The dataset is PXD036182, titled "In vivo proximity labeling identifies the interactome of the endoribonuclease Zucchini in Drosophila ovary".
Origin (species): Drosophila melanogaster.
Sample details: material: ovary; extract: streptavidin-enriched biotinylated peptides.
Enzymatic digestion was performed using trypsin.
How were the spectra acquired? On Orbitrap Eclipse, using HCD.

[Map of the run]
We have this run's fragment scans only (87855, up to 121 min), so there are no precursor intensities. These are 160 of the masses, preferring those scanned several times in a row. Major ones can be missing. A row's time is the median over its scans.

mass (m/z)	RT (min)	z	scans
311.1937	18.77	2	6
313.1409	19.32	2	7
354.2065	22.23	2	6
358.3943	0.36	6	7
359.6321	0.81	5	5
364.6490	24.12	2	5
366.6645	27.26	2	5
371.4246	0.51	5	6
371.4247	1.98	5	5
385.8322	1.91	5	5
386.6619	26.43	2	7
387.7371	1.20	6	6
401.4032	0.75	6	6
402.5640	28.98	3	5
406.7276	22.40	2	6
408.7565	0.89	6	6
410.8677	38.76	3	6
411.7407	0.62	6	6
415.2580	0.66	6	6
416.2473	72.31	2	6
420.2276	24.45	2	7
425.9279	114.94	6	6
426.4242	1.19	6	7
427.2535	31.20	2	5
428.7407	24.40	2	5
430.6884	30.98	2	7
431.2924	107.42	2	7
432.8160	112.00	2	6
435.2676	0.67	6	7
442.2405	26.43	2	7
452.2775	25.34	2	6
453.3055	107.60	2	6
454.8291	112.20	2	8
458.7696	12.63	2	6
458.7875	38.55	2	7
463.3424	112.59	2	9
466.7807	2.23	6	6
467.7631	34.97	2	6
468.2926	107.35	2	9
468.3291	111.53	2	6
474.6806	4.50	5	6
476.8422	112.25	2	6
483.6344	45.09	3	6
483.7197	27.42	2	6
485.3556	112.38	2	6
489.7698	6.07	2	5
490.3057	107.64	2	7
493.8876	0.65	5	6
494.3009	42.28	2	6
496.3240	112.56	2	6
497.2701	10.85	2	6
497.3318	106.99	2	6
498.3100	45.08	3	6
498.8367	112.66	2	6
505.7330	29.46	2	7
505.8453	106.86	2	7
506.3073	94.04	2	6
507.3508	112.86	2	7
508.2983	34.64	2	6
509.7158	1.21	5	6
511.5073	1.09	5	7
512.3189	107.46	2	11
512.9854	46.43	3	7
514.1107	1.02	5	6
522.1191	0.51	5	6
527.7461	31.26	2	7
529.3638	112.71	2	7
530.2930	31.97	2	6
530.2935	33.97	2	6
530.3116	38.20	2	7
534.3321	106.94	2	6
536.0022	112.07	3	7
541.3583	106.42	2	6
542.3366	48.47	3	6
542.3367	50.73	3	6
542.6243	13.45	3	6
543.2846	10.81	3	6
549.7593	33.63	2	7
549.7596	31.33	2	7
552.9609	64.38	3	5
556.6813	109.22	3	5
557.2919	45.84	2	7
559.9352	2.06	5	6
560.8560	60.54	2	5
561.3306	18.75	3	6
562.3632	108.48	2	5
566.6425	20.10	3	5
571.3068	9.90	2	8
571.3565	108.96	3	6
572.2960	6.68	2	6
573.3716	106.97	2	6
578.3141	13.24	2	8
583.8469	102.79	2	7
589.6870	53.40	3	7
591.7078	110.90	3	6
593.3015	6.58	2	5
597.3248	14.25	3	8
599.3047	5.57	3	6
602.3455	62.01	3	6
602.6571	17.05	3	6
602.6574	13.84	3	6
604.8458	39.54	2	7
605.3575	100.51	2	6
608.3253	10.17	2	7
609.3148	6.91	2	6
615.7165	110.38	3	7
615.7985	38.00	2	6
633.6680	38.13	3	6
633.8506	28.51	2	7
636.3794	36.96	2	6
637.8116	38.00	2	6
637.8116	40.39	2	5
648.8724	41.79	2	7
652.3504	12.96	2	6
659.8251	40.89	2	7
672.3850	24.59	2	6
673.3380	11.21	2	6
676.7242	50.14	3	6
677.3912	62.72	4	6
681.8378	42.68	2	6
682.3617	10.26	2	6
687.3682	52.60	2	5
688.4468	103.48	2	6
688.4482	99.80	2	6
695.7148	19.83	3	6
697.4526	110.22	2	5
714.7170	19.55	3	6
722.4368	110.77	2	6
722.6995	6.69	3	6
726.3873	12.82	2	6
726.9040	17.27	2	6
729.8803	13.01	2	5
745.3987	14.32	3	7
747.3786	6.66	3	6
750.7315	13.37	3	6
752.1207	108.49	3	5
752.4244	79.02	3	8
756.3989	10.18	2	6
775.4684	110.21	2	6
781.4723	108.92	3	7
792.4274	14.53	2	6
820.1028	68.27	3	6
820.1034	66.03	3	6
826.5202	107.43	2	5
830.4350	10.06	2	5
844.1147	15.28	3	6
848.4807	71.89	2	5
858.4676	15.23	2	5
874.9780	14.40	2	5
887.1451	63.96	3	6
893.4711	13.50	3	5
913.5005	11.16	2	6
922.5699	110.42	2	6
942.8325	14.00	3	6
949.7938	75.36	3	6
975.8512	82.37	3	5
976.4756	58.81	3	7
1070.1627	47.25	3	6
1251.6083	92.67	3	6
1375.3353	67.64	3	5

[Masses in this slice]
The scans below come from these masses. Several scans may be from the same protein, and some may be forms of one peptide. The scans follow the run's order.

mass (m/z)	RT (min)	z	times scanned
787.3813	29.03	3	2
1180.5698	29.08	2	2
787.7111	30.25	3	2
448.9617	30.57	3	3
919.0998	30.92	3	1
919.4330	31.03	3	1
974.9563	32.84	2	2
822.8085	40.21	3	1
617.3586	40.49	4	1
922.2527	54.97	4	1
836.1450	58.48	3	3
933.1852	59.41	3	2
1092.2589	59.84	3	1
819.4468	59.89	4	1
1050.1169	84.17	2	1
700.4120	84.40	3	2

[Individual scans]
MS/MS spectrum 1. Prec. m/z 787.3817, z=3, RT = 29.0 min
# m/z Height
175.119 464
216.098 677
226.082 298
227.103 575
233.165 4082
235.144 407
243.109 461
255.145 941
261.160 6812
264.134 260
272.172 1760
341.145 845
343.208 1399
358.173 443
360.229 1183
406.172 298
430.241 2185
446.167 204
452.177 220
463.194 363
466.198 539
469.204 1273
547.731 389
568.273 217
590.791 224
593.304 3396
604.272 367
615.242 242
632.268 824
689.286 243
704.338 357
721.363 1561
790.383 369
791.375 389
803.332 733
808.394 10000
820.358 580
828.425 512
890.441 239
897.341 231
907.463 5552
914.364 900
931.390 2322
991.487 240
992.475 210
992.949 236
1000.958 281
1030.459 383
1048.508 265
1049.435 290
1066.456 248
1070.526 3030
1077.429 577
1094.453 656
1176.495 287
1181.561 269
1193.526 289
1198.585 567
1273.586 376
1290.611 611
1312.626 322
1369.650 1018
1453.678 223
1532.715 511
Fragment ions: 175.119 y1, 272.172 y2, 343.208 y3, 430.241 y4, 593.304 y5, 721.363 y6, 808.394 y7, 907.463 y8, 1070.526 y9, 1198.585 y10, 1312.626 y11, 1369.650 y12, 1532.715 y13, 1000.958 y17^2, 261.160 b2, 360.229 b3, 828.425 b7, 991.487 b8, 1048.508 b9, 1290.611 b11, 1453.678 b12, 255.145 y2-NH3, 704.338 y6-NH3, 790.383 y7-H2O, 791.375 y7-NH3, 890.441 y8-NH3, 1181.561 y10-NH3, 590.791 y10-H2O^2, 1273.586 b11-NH3, 233.165 a2, 216.098 int SQ, 227.103 int PE, 243.109 int NQ, 341.145 int PEN, 406.172 int NQY, 463.194 int NQYG, 469.204 int PENQ, 632.268 int PENQY, 689.286 int PENQYG
Call: LFVPENQYGNQYVSQYSAPR 99%

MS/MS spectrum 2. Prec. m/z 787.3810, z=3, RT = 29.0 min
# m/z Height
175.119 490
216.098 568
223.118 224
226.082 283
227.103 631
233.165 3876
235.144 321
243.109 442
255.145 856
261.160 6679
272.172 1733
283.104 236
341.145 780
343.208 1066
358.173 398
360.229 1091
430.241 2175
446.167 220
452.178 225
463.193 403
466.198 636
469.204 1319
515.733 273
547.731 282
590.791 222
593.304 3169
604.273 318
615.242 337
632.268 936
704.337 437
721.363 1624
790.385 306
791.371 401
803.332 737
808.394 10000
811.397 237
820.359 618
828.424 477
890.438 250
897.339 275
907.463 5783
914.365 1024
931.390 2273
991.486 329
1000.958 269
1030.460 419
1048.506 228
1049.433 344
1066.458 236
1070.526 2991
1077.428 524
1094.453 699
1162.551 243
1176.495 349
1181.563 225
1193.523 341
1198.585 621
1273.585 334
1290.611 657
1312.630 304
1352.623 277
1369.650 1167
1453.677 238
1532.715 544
The same precursor as scan 1 and at about the same time. Recurring here: scan 1's y7, y8, y9, y10, y11, y12, y13 and y17^2.
Fragment ions: 175.119 y1, 272.172 y2, 343.208 y3, 430.241 y4, 593.304 y5, 721.363 y6, 808.394 y7, 907.463 y8, 1070.526 y9, 1198.585 y10, 1312.630 y11, 1369.650 y12, 1532.715 y13, 1000.958 y17^2, 261.160 b2, 360.229 b3, 828.424 b7, 991.486 b8, 1048.506 b9, 1162.551 b10, 1290.611 b11, 1453.677 b12, 255.145 y2-NH3, 704.337 y6-NH3, 790.385 y7-H2O, 791.371 y7-NH3, 890.438 y8-NH3, 1181.563 y10-NH3, 590.791 y10-H2O^2, 1352.623 y12-NH3, 811.397 b7-NH3, 1273.585 b11-NH3, 233.165 a2, 216.098 int SQ, 227.103 int PE, 243.109 int NQ, 341.145 int PEN, 463.193 int NQYG, 469.204 int PENQ, 632.268 int PENQY
Call: LFVPENQYGNQYVSQYSAPR 99%

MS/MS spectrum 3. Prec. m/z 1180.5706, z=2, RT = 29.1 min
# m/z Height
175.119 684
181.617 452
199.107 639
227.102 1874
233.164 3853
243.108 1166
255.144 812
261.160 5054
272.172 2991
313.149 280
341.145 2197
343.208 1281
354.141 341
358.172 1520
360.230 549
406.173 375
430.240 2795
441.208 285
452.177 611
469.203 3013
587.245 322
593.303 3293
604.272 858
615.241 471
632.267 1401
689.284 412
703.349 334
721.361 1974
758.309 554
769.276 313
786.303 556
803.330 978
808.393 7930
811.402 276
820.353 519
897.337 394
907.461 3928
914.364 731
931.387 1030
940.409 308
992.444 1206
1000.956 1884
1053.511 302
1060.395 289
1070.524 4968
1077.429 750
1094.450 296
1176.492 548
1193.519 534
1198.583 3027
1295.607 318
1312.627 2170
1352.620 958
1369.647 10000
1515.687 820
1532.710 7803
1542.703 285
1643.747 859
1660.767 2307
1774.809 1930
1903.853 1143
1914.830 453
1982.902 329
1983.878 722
Same neutral mass as scan 1, at another charge and at about the same time. The peaks in common include that scan's y7, y8, y9, y10, y11, y12, y13 and y17^2.
Fragment ions: 175.119 y1, 272.172 y2, 343.208 y3, 430.240 y4, 593.303 y5, 721.361 y6, 808.393 y7, 907.461 y8, 1070.524 y9, 1198.583 y10, 1312.627 y11, 1369.647 y12, 1532.710 y13, 1660.767 y14, 1774.809 y15, 1903.853 y16, 1000.956 y17^2, 261.160 b2, 360.230 b3, 255.144 y2-NH3, 703.349 y6-H2O, 1295.607 y11-NH3, 1352.620 y12-NH3, 1515.687 y13-NH3, 1643.747 y14-NH3, 1982.902 y17-H2O, 1983.878 y17-NH3, 992.444 y17-NH3^2, 811.402 b7-NH3, 233.164 a2, 199.107 int PE-CO, 227.102 int PE, 243.108 int NQ, 341.145 int PEN, 406.173 int NQY, 469.203 int PENQ, 632.267 int PENQY, 689.284 int PENQYG
Call: LFVPENQYGNQYVSQYSAPR 99%

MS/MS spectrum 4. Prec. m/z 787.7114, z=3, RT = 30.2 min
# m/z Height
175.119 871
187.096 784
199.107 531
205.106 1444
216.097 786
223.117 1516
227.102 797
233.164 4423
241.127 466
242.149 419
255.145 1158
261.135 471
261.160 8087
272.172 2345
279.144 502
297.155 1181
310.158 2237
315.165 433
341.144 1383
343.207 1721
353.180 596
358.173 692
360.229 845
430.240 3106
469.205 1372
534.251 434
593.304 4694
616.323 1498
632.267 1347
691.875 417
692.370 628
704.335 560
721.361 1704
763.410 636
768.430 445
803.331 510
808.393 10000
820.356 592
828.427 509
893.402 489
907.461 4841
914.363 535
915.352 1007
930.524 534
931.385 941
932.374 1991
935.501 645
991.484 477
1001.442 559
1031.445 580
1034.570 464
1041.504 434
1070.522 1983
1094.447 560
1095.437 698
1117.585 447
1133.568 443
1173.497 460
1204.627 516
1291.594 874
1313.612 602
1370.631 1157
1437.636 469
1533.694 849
Against scan 3, this peptide measures about 0.99 Da heavier. Recurring here: scan 3's y2, y3, y4, y5, y6, y7, y8 and y9. Shifted by that mass, divided by the ion's charge: that scan's y11 to 1313.612, y12 to 1370.631, y13 to 1533.694, y17^2 to 1001.442.
Fragment ions: 175.119 y1, 272.172 y2, 343.207 y3, 430.240 y4, 593.304 y5, 297.155 y5^2, 721.361 y6, 808.393 y7, 907.461 y8, 1070.522 y9, 1313.612 y11, 1370.631 y12, 1533.694 y13, 1001.442 y17^2, 261.160 b2, 360.229 b3, 828.427 b7, 991.484 b8, 1291.594 b11, 255.145 y2-NH3, 704.335 y6-NH3, 1437.636 b12-NH3, 233.164 a2, 199.107 int PE-CO, 216.097 int SQ, 227.102 int PE, 315.165 int VSQ, 341.144 int PEN, 469.205 int PENQ, 632.267 int PENQY
Call: LFVPENQYGN[+0.9840]QYVSQYSAPR 60%; LFVPENQYGNQ[+0.9840]YVSQYSAPR 40%

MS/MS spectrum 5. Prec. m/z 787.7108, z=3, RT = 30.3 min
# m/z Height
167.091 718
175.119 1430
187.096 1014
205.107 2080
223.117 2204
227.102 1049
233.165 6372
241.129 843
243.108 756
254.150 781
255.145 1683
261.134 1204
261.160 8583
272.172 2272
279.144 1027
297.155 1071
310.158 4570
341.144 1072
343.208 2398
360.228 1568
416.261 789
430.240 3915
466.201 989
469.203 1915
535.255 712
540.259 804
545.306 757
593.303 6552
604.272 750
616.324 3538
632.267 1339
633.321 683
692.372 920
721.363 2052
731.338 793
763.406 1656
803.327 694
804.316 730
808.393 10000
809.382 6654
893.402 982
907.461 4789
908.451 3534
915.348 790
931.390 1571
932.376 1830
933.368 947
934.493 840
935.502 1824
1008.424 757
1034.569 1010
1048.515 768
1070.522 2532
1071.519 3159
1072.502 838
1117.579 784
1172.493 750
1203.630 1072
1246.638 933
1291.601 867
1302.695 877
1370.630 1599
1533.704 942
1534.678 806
Relative to scan 3, the neutral mass is about 0.98 Da heavier. Recurring here: scan 3's y2, y3, y4, y5, y6, y7, y8 and y9. Moved by the same mass: that scan's y12 to 1370.630, y13 to 1533.704.
Fragment ions: 175.119 y1, 272.172 y2, 343.208 y3, 430.240 y4, 593.303 y5, 297.155 y5^2, 721.363 y6, 808.393 y7, 907.461 y8, 1070.522 y9, 1370.630 y12, 1533.704 y13, 261.160 b2, 360.228 b3, 1048.515 b9, 1291.601 b11, 255.145 y2-NH3, 233.165 a2, 227.102 int PE, 243.108 int NQ, 341.144 int PEN, 469.203 int PENQ, 632.267 int PENQY, 1071.519 y9 iso1
Call: LFVPENQYGN[+0.9840]QYVSQYSAPR 50%; LFVPENQYGNQ[+0.9840]YVSQYSAPR 45%

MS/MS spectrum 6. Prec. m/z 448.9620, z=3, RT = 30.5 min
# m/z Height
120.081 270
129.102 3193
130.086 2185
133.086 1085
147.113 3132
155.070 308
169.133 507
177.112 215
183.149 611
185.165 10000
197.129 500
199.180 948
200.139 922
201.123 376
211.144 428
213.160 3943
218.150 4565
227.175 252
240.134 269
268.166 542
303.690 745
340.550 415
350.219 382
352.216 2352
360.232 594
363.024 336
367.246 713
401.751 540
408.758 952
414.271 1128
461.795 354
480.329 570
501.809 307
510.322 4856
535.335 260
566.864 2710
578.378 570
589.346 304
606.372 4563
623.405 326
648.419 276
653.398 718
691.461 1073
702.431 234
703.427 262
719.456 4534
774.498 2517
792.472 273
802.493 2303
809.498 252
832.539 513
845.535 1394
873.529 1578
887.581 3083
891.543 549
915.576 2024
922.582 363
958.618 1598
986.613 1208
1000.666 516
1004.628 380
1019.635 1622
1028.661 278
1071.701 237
Fragment ions: 147.113 y1, 218.150 y2, 414.271 y4, 653.398 y7, 809.498 y8, 922.582 y9, 461.795 y9^2, 1019.635 y10, 510.322 y10^2, 340.550 y10^3, 566.864 y11^2, 623.405 y12^2, 213.160 b2, 1028.661 b10, 129.102 y1-H2O, 130.086 y1-NH3, 200.139 y2-H2O, 201.123 y2-NH3, 792.472 y8-NH3, 501.809 y10-NH3^2, 185.165 a2, 1000.666 a10, 169.133 int PV-CO, 183.149 int LP-CO, 197.129 int PV, 199.180 int IL-CO, 211.144 int LP, 227.175 int IL, 240.134 int PAA, 268.166 int APV, 367.246 int PIR, 480.329 int LPIR, 535.335 int PIRPA, 606.372 int PIRPAA
Call: VILPIRPAAPVAK 99%

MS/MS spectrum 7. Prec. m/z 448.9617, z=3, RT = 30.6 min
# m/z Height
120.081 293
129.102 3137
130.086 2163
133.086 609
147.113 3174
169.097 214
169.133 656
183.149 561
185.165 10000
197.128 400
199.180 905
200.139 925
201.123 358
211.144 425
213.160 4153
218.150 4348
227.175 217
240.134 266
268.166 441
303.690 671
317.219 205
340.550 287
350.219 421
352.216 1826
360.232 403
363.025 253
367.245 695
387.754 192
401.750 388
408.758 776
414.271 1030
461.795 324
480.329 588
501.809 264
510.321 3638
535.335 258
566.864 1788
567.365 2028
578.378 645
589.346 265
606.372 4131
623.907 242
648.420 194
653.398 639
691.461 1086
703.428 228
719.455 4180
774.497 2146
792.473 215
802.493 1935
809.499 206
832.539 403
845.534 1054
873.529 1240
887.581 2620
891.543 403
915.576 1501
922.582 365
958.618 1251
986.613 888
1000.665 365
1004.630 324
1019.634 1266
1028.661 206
The same precursor as scan 6 and at about the same time. Recurring here: scan 6's y7, y8, y9, y9^2, y10, y10^2, y10^3 and y11^2.
Fragment ions: 147.113 y1, 218.150 y2, 317.219 y3, 414.271 y4, 653.398 y7, 809.499 y8, 922.582 y9, 461.795 y9^2, 1019.634 y10, 510.321 y10^2, 340.550 y10^3, 566.864 y11^2, 213.160 b2, 1028.661 b10, 129.102 y1-H2O, 130.086 y1-NH3, 200.139 y2-H2O, 201.123 y2-NH3, 792.473 y8-NH3, 501.809 y10-NH3^2, 185.165 a2, 1000.665 a10, 169.097 int PA, 169.133 int PV-CO, 183.149 int LP-CO, 197.128 int PV, 199.180 int IL-CO, 211.144 int LP, 227.175 int IL, 240.134 int PAA, 268.166 int APV, 367.245 int PIR, 480.329 int LPIR, 535.335 int PIRPA, 606.372 int PIRPAA, 567.365 y11^2 iso1
Call: VILPIRPAAPVAK 99%

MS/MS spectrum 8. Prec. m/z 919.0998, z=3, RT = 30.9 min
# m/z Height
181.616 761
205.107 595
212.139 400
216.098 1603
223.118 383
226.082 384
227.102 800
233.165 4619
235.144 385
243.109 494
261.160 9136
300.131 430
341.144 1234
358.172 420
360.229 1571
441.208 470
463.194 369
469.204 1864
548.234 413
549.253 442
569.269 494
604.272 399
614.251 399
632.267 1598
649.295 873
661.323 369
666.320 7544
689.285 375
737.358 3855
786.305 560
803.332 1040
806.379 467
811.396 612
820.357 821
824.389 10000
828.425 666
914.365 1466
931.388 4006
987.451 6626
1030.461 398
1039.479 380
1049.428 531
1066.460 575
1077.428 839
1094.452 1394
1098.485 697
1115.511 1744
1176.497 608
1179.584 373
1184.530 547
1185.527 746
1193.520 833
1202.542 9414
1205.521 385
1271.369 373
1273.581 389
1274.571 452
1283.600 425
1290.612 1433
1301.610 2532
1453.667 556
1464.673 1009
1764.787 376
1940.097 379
Fragment ions: 569.269 y5, 666.320 y6, 737.358 y7, 824.389 y8, 987.451 y9, 1115.511 y10, 1202.542 y11, 1301.610 y12, 1464.673 y13, 261.160 b2, 360.229 b3, 828.425 b7, 1290.612 b11, 1453.667 b12, 649.295 y6-NH3, 806.379 y8-H2O, 1098.485 y10-NH3, 549.253 y10-H2O^2, 1184.530 y11-H2O, 1185.527 y11-NH3, 1283.600 y12-H2O, 811.396 b7-NH3, 1273.581 b11-NH3, 233.165 a2, 216.098 int SQ, 227.102 int PE, 243.109 int NQ, 300.131 int GNQ, 341.144 int PEN, 463.194 int NQYG, 469.204 int PENQ, 632.267 int PENQY, 689.285 int PENQYG
Call: LFVPENQYGNQYVSQYSAPRSSGY as its M+1 isotope 99%

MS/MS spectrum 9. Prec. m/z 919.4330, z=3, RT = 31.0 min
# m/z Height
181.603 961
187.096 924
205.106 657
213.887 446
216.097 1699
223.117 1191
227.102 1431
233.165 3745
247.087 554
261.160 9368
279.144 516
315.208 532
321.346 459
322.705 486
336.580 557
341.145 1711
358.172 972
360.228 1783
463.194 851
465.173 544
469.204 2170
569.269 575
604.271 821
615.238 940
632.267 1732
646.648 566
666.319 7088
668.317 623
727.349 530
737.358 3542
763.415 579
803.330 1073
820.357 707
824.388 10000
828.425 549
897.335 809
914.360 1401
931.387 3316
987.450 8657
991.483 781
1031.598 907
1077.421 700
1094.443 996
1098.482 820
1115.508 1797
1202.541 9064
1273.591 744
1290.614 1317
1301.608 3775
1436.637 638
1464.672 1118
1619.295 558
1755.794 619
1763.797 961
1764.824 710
Fragment ions: 569.269 y5, 666.319 y6, 737.358 y7, 824.388 y8, 987.450 y9, 1115.508 y10, 1202.541 y11, 1301.608 y12, 1464.672 y13, 1763.797 y16, 261.160 b2, 360.228 b3, 828.425 b7, 991.483 b8, 1290.614 b11, 1098.482 y10-NH3, 1273.591 b11-NH3, 1436.637 b12-NH3, 233.165 a2, 216.097 int SQ, 227.102 int PE, 341.145 int PEN, 463.194 int NQYG, 469.204 int PENQ, 632.267 int PENQY
Call: LFVPENQYGNQYVSQYSAPRSSGY as its M+2 isotope 99%

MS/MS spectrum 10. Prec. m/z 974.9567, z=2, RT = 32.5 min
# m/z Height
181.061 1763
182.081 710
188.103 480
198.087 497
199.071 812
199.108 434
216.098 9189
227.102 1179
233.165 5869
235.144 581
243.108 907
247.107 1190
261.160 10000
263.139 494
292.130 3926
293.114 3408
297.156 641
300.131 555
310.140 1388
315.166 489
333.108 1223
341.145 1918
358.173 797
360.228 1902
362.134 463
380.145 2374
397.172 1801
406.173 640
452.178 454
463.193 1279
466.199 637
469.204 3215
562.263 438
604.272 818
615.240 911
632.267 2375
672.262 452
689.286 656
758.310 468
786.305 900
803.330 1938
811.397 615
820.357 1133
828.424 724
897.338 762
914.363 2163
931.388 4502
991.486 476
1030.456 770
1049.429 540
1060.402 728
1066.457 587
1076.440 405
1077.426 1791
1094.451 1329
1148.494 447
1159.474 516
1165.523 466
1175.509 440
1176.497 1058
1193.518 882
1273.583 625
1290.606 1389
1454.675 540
Against scan 2, the neutral mass is about 411.22 Da lighter. The peaks in common include scan 2's b2, b3, b7, b8 and b11. Shifted by that mass: scan 2's y5 to 182.081 (y1 here), y6 to 310.140 (y2 here), y7 to 397.172 (y3 here).
Fragment ions: 182.081 y1, 310.140 y2, 397.172 y3, 261.160 b2, 360.228 b3, 828.424 b7, 991.486 b8, 1290.606 b11, 292.130 y2-H2O, 293.114 y2-NH3, 380.145 y3-NH3, 811.397 b7-NH3, 1273.583 b11-NH3, 233.165 a2, 297.156 int VSQ-H2O, 300.131 int GNQ, 315.166 int VSQ, 341.145 int PEN, 406.173 int NQY, 463.193 int NQYG, 469.204 int PENQ, 632.267 int PENQY, 689.286 int PENQYG
Call: LFVPENQYGNQYVSQY 99%

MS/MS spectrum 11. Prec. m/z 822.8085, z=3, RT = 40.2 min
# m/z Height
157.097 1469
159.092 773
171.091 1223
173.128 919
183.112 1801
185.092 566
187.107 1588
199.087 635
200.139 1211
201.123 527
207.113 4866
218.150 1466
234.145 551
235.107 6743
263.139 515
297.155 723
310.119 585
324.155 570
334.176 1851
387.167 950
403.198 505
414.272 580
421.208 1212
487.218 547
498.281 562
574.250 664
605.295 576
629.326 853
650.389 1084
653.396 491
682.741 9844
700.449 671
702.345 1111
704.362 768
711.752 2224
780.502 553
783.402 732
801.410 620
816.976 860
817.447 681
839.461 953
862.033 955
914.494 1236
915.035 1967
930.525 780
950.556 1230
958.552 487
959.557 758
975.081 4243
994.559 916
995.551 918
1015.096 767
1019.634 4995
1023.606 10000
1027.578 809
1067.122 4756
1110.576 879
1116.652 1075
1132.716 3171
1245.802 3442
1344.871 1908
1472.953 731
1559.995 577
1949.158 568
Relative to scan 6, the neutral mass is about 1121.54 Da heavier. Recurring here: that scan's y2, y4, y7 and y10.
Fragment ions: 218.150 y2, 414.272 y4, 653.396 y7, 1019.634 y10, 1132.716 y11, 1245.802 y12, 1344.871 y13, 1472.953 y14, 1559.995 y15, 780.502 y15^2, 862.033 y16^2, 1949.158 y18, 975.081 y18^2, 1023.606 y19^2, 1067.122 y20^2, 711.752 y20^3, 1116.652 y21^2, 235.107 b2, 334.176 b3, 421.208 b4, 200.139 y2-H2O, 201.123 y2-NH3, 1015.096 y19-NH3^2, 403.198 b4-H2O, 207.113 a2, 157.097 int SP-CO, 185.092 int SP, 187.107 int VS, 263.139 int YV, 324.155 int PPE, 487.218 int PPEY, 574.250 int PPEYS, 605.295 int PEYSK, 702.345 int PPEYSK, 704.362 int PEYSKV
Call: AYVSPPEYSKVILPIRPAAPVAK 99%

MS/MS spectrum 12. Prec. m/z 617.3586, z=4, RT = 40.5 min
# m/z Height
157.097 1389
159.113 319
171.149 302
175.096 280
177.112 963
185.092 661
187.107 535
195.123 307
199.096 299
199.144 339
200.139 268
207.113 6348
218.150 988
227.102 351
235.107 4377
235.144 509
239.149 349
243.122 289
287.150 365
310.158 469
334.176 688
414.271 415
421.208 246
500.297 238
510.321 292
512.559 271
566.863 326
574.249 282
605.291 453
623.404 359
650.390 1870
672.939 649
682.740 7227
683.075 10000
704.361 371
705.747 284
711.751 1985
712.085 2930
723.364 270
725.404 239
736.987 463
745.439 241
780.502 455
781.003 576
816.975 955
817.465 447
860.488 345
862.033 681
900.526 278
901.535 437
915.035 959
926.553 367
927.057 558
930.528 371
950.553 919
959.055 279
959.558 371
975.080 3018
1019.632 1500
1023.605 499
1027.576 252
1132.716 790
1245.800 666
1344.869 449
Same neutral mass as scan 11, at another charge and at about the same time. Recurring here: scan 11's y11, y12, y13, y15^2, y16^2, y18^2, y19^2 and y20^3.
Fragment ions: 218.150 y2, 159.113 y3^2, 414.271 y4, 1019.632 y10, 510.321 y10^2, 1132.716 y11, 566.863 y11^2, 1245.800 y12, 623.404 y12^2, 1344.869 y13, 672.939 y13^2, 736.987 y14^2, 780.502 y15^2, 862.033 y16^2, 926.553 y17^2, 975.080 y18^2, 650.390 y18^3, 1023.605 y19^2, 682.740 y19^3, 711.751 y20^3, 235.107 b2, 334.176 b3, 421.208 b4, 200.139 y2-H2O, 207.113 a2, 157.097 int SP-CO, 185.092 int SP, 187.107 int VS, 227.102 int PE, 574.249 int PPEYS, 605.291 int PEYSK, 704.361 int PEYSKV, 683.075 y19^3 iso1, 712.085 y20^3 iso1, 781.003 y15^2 iso1, 927.057 y17^2 iso1
Call: AYVSPPEYSKVILPIRPAAPVAK 99%

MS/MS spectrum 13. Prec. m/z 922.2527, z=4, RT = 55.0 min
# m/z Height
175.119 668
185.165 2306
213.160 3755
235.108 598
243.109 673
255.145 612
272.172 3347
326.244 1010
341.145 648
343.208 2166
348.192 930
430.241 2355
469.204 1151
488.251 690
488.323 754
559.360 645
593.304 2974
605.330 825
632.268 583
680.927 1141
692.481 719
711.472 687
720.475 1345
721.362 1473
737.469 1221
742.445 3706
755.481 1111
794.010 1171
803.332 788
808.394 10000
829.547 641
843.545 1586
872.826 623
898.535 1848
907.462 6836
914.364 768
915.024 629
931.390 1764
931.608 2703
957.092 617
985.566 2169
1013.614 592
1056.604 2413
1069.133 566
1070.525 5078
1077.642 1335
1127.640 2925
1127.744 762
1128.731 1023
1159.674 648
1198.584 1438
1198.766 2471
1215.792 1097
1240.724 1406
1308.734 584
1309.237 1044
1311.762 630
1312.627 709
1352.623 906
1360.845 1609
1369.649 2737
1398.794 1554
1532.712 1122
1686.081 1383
Compared with scan 3, this peptide measures about 1325.86 Da heavier. The peaks in common include scan 3's y6, y7, y8, y9, y10, y11, y12 and y13. Shifted by that mass: scan 3's b3 to 1686.081 (b16 here).
Fragment ions: 175.119 y1, 272.172 y2, 343.208 y3, 430.241 y4, 593.304 y5, 721.362 y6, 808.394 y7, 907.462 y8, 1070.525 y9, 1198.584 y10, 1312.627 y11, 1369.649 y12, 1532.712 y13, 213.160 b2, 326.244 b3, 692.481 b6, 931.608 b9, 1198.766 b12, 720.475 b14^2, 794.010 b15^2, 1686.081 b16, 843.545 b16^2, 1013.614 b19^2, 1077.642 b20^2, 1308.734 b24^2, 872.826 b24^3, 255.145 y2-NH3, 1352.623 y12-NH3, 711.472 b14-H2O^2, 1069.133 b20-NH3^2, 185.165 a2, 243.109 int NQ, 341.145 int PEN, 469.204 int PENQ, 488.323 int KLFV, 632.268 int PENQY, 1309.237 b24^2 iso1
Call: VILPIRPAAPVAKLFVPENQYGNQYVSQYSAPR 99%
Further peaks fit a co-eluting peptide: YALVSAIAASGVPALVQSK, charge 2, m/z 923.03; its peaks: 235.108 b2, 348.192 b3, 605.330 b6, 742.445 y7, 898.535 y9, 985.566 y10, 1056.604 y11, 1127.640 y12, 1240.724 y13, 1311.762 y14, 1398.794 y15

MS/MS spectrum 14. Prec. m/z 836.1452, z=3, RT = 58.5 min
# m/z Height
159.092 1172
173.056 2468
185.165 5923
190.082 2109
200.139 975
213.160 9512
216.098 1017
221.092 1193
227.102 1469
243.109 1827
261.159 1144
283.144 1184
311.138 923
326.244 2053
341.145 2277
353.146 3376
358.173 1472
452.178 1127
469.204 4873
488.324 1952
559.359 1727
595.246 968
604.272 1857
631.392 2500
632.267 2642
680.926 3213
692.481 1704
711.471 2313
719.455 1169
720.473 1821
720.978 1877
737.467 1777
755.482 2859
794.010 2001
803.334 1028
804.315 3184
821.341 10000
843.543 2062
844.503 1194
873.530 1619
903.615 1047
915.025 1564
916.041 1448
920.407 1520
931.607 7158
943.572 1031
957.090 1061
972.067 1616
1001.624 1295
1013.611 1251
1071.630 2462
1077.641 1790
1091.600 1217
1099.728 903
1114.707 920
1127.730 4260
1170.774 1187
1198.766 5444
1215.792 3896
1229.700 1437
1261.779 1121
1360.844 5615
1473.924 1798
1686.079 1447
Relative to scan 13, this peptide measures about 1179.57 Da lighter. Shared peaks include scan 13's b9, b12, b14^2, b15^2, b16, b16^2, b19^2 and b20^2. Moved by the same mass: that scan's y12 to 190.082 (y2 here), y13 to 353.146 (y3 here).
Fragment ions: 190.082 y2, 353.146 y3, 595.246 y5, 821.341 y7, 920.407 y8, 213.160 b2, 326.244 b3, 692.481 b6, 931.607 b9, 1127.730 b11, 1198.766 b12, 720.473 b14^2, 794.010 b15^2, 1686.079 b16, 843.543 b16^2, 1013.611 b19^2, 1077.641 b20^2, 173.056 y2-NH3, 803.334 y7-H2O, 804.315 y7-NH3, 711.471 b14-H2O^2, 185.165 a2, 903.615 a9, 1099.728 a11, 1170.774 a12, 200.139 int AK, 221.092 int YG, 227.102 int PE, 243.109 int NQ, 261.159 int LF, 341.145 int PEN, 469.204 int PENQ, 488.324 int KLFV, 632.267 int PENQY, 720.978 b14^2 iso1
Call: VILPIRPAAPVAKLFVPENQYGN 99%

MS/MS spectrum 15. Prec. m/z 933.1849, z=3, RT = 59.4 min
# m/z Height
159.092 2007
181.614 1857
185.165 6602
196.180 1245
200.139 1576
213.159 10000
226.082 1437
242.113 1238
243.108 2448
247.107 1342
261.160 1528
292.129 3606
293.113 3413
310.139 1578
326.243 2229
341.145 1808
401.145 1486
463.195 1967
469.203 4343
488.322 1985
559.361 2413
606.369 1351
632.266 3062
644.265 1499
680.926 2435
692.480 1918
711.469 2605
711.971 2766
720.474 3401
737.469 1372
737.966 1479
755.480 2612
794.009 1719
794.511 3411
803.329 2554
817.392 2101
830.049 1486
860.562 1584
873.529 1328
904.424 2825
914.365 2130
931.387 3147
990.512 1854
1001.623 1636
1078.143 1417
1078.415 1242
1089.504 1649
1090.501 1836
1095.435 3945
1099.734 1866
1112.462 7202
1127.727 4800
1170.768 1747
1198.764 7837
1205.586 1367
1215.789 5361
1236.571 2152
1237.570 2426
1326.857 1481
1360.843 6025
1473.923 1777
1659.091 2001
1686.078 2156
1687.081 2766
Compared with scan 14, the neutral mass is about 291.12 Da heavier. Recurring here: that scan's b2, b3, b6, b11, b12, b14^2, b15^2 and b16. Moved by the same mass: scan 14's y3 to 644.265 (y5 here), y7 to 1112.462 (y9 here).
Fragment ions: 310.139 y2, 644.265 y5, 1112.462 y9, 213.159 b2, 326.243 b3, 692.480 b6, 860.562 b8, 1127.727 b11, 1198.764 b12, 1326.857 b13, 720.474 b14^2, 794.009 b15^2, 1686.078 b16, 292.129 y2-H2O, 293.113 y2-NH3, 463.195 y4-H2O, 1095.435 y9-NH3, 711.469 b14-H2O^2, 185.165 a2, 1099.734 a11, 1170.768 a12, 341.145 int PEN, 469.203 int PENQ, 488.322 int KLFV, 606.369 int PIRPAA, 632.266 int PENQY, 711.971 b14-H2O^2 iso1, 1687.081 b16 iso1
Call: VILPIRPAAPVAKLFVPENQYGNQY 99%

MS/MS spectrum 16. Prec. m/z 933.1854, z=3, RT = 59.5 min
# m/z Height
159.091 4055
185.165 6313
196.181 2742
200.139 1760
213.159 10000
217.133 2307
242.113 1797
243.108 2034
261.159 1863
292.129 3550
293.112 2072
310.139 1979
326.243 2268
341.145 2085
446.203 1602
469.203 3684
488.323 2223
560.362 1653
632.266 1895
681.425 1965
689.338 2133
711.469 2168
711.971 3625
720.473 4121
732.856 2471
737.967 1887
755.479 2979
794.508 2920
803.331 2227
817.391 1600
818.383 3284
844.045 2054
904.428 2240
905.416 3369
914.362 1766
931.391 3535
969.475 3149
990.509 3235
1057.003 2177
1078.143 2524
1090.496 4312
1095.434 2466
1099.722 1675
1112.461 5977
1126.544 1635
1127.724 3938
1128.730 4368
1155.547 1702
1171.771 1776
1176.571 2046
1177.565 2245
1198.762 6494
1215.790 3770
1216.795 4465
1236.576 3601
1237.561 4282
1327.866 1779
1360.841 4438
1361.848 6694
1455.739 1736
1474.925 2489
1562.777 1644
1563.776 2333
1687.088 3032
Same precursor as scan 15 and at about the same time. Recurring here: that scan's b2, b3, b11, b12, b14^2, y2 and y9.
Fragment ions: 310.139 y2, 1112.461 y9, 213.159 b2, 326.243 b3, 1127.724 b11, 1198.762 b12, 720.473 b14^2, 292.129 y2-H2O, 293.112 y2-NH3, 1095.434 y9-NH3, 711.469 b14-H2O^2, 185.165 a2, 341.145 int PEN, 469.203 int PENQ, 488.323 int KLFV, 632.266 int PENQY, 711.971 b14-H2O^2 iso1, 1128.730 b11 iso1
Call: VILPIRPAAPVAKLFVPENQYGNQY 90%

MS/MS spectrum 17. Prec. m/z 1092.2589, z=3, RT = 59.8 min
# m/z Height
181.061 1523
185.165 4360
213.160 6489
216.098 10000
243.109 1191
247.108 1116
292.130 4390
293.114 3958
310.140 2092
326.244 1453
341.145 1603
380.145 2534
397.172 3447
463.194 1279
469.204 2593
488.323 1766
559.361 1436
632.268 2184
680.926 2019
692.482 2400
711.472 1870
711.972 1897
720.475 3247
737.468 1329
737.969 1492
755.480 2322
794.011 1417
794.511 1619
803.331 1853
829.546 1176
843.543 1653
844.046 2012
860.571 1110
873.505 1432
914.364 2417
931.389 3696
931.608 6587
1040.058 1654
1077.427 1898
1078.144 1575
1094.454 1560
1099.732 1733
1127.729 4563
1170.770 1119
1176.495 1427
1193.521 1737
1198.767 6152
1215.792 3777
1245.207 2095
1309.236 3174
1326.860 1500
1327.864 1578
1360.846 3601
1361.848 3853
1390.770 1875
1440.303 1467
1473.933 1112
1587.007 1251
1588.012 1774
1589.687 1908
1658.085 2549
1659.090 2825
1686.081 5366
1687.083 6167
Relative to scan 13, the neutral mass is about 411.23 Da lighter. The peaks in common include scan 13's b3, b6, b9, b12, b14^2, b15^2, b16 and b16^2. Moved by the same mass: that scan's y6 to 310.140 (y2 here), y7 to 397.172 (y3 here).
Fragment ions: 310.140 y2, 397.172 y3, 1589.687 y13, 213.160 b2, 326.244 b3, 692.482 b6, 860.571 b8, 931.608 b9, 1127.729 b11, 1198.767 b12, 1326.860 b13, 720.475 b14^2, 1587.007 b15, 794.011 b15^2, 1686.081 b16, 843.543 b16^2, 292.130 y2-H2O, 293.114 y2-NH3, 380.145 y3-NH3, 711.472 b14-H2O^2, 185.165 a2, 1099.732 a11, 1170.770 a12, 1658.085 a16, 341.145 int PEN, 463.194 int NQYG, 469.204 int PENQ, 488.323 int KLFV, 632.268 int PENQY, 711.972 b14-H2O^2 iso1, 794.511 b15^2 iso1, 844.046 b16^2 iso1, 1327.864 b13 iso1, 1588.012 b15 iso1, 1659.090 a16 iso1, 1687.083 b16 iso1
Call: VILPIRPAAPVAKLFVPENQYGNQYVSQY 90%

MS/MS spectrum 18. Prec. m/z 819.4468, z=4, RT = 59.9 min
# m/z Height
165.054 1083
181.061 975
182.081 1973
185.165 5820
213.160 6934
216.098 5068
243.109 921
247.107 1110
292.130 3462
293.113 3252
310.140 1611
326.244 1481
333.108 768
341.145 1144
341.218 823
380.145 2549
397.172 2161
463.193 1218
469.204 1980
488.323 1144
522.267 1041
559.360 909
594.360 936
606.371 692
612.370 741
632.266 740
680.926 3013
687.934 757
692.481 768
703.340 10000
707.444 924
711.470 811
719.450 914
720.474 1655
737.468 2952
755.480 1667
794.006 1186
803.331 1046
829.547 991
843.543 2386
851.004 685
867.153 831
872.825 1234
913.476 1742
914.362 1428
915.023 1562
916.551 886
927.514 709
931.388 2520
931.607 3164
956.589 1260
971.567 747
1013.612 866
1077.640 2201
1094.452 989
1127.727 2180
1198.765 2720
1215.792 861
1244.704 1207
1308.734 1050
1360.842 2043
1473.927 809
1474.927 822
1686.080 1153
Same neutral mass as scan 17, in a different charge state and at about the same time. Shared peaks include that scan's b11, b12, b14^2, b15^2, b16, b16^2, y2 and y3.
Fragment ions: 182.081 y1, 310.140 y2, 397.172 y3, 213.160 b2, 326.244 b3, 692.481 b6, 931.607 b9, 1127.727 b11, 1198.765 b12, 720.474 b14^2, 794.006 b15^2, 1686.080 b16, 843.543 b16^2, 956.589 b18^2, 1013.612 b19^2, 1077.640 b20^2, 1244.704 b23^2, 1308.734 b24^2, 872.825 b24^3, 292.130 y2-H2O, 293.113 y2-NH3, 380.145 y3-NH3, 711.470 b14-H2O^2, 185.165 a2, 216.098 int SQ, 243.109 int NQ, 341.145 int PEN, 463.193 int NQYG, 469.204 int PENQ, 488.323 int KLFV, 606.371 int PIRPAA, 632.266 int PENQY
Call: VILPIRPAAPVAKLFVPENQYGNQYVSQY 99%

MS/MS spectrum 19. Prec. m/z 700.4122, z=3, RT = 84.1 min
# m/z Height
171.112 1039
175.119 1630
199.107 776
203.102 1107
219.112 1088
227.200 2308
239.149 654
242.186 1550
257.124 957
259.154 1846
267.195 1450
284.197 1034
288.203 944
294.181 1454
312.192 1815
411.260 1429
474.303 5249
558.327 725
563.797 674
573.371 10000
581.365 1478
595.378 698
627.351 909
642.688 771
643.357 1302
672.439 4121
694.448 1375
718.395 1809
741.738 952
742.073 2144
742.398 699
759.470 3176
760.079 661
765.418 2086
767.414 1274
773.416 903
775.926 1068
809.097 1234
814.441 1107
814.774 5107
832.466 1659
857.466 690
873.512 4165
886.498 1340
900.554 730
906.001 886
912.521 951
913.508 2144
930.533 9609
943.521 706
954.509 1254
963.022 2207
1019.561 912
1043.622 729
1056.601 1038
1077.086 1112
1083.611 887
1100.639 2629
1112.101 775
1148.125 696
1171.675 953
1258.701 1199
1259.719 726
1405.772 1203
Fragment ions: 175.119 y1, 288.203 y2, 474.303 y4, 573.371 y5, 672.439 y6, 759.470 y7, 873.512 y8, 930.533 y9, 1043.622 y10, 1100.639 y11, 1171.675 y12, 1258.701 y13, 1405.772 y14, 171.112 b2, 284.197 b3, 595.378 b6, 694.448 b7, 1056.601 b11, 912.521 y9-H2O, 913.508 y9-NH3, 1083.611 y11-NH3, 199.107 int PT, 294.181 int IPT-H2O, 312.192 int IPT, 411.260 int PTLV, 558.327 int PTLVF
Call: LGIPTLVFSAGLGNSVVSVLR 99%

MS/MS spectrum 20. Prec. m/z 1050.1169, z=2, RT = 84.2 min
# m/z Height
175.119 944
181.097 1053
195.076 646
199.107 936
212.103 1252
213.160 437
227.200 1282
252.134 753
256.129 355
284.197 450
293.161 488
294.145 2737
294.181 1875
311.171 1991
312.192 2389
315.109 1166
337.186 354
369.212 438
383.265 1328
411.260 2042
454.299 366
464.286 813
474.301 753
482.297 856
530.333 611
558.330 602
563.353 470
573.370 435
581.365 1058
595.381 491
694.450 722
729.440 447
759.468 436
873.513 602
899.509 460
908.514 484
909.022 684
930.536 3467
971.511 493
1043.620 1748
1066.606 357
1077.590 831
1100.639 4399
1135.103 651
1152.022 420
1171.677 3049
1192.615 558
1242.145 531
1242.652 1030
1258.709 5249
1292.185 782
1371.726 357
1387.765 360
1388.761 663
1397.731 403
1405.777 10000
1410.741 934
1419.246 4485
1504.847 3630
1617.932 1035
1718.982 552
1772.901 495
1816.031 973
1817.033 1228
The same neutral mass as scan 19, at another charge and at about the same time. The peaks in common include that scan's y7, y8, y9, y10, y11, y12, y13 and y14.
Fragment ions: 175.119 y1, 474.301 y4, 573.370 y5, 759.468 y7, 873.513 y8, 930.536 y9, 1043.620 y10, 1100.639 y11, 1171.677 y12, 1258.709 y13, 1405.777 y14, 1504.847 y15, 1617.932 y16, 1718.982 y17, 1816.031 y18, 908.514 y18^2, 284.197 b3, 482.297 b5, 595.381 b6, 694.450 b7, 1387.765 y14-H2O, 1388.761 y14-NH3, 899.509 y18-H2O^2, 464.286 b5-H2O, 454.299 a5, 181.097 int PT-H2O, 199.107 int PT, 213.160 int LV, 294.181 int IPT-H2O, 312.192 int IPT, 369.212 int GIPT, 411.260 int PTLV, 558.330 int PTLVF, 909.022 y18^2 iso1, 1817.033 y18 iso1
Call: LGIPTLVFSAGLGNSVVSVLR 99%

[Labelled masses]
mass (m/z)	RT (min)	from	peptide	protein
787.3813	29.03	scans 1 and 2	LFVPENQYGNQYVSQYSAPR	Cp19
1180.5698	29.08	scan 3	LFVPENQYGNQYVSQYSAPR	Cp19
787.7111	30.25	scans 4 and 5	LFVPENQYGN[+0.9840]QYVSQYSAPR (site uncertain)	Cp19
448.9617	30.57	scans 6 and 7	VILPIRPAAPVAK	Cp19
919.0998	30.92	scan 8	LFVPENQYGNQYVSQYSAPRSSGY as its M+1 isotope	Cp19
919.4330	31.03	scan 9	LFVPENQYGNQYVSQYSAPRSSGY as its M+2 isotope	Cp19
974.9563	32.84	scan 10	LFVPENQYGNQYVSQY	Cp19
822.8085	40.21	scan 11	AYVSPPEYSKVILPIRPAAPVAK	Cp19
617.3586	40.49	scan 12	AYVSPPEYSKVILPIRPAAPVAK	Cp19
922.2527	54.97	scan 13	VILPIRPAAPVAKLFVPENQYGNQYVSQYSAPR	Cp19
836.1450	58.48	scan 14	VILPIRPAAPVAKLFVPENQYGN	Cp19
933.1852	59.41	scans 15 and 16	VILPIRPAAPVAKLFVPENQYGNQY	Cp19
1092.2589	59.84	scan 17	VILPIRPAAPVAKLFVPENQYGNQYVSQY	Cp19
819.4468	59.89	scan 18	VILPIRPAAPVAKLFVPENQYGNQYVSQY	Cp19
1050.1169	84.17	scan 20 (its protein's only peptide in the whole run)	LGIPTLVFSAGLGNSVVSVLR	cN-IIIB (rests on one peptide)
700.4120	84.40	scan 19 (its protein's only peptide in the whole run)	LGIPTLVFSAGLGNSVVSVLR	cN-IIIB (rests on one peptide)

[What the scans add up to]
- Scans 1, 2, 3, 4, 5, 6, 7, 8, 9, 10, 11, 12, 13, 14, 15, 16, 17 and 18: 9 peptides of Chorion protein S19 (Cp19, P07186). These scans cover residues 127-173 of its 173 residues.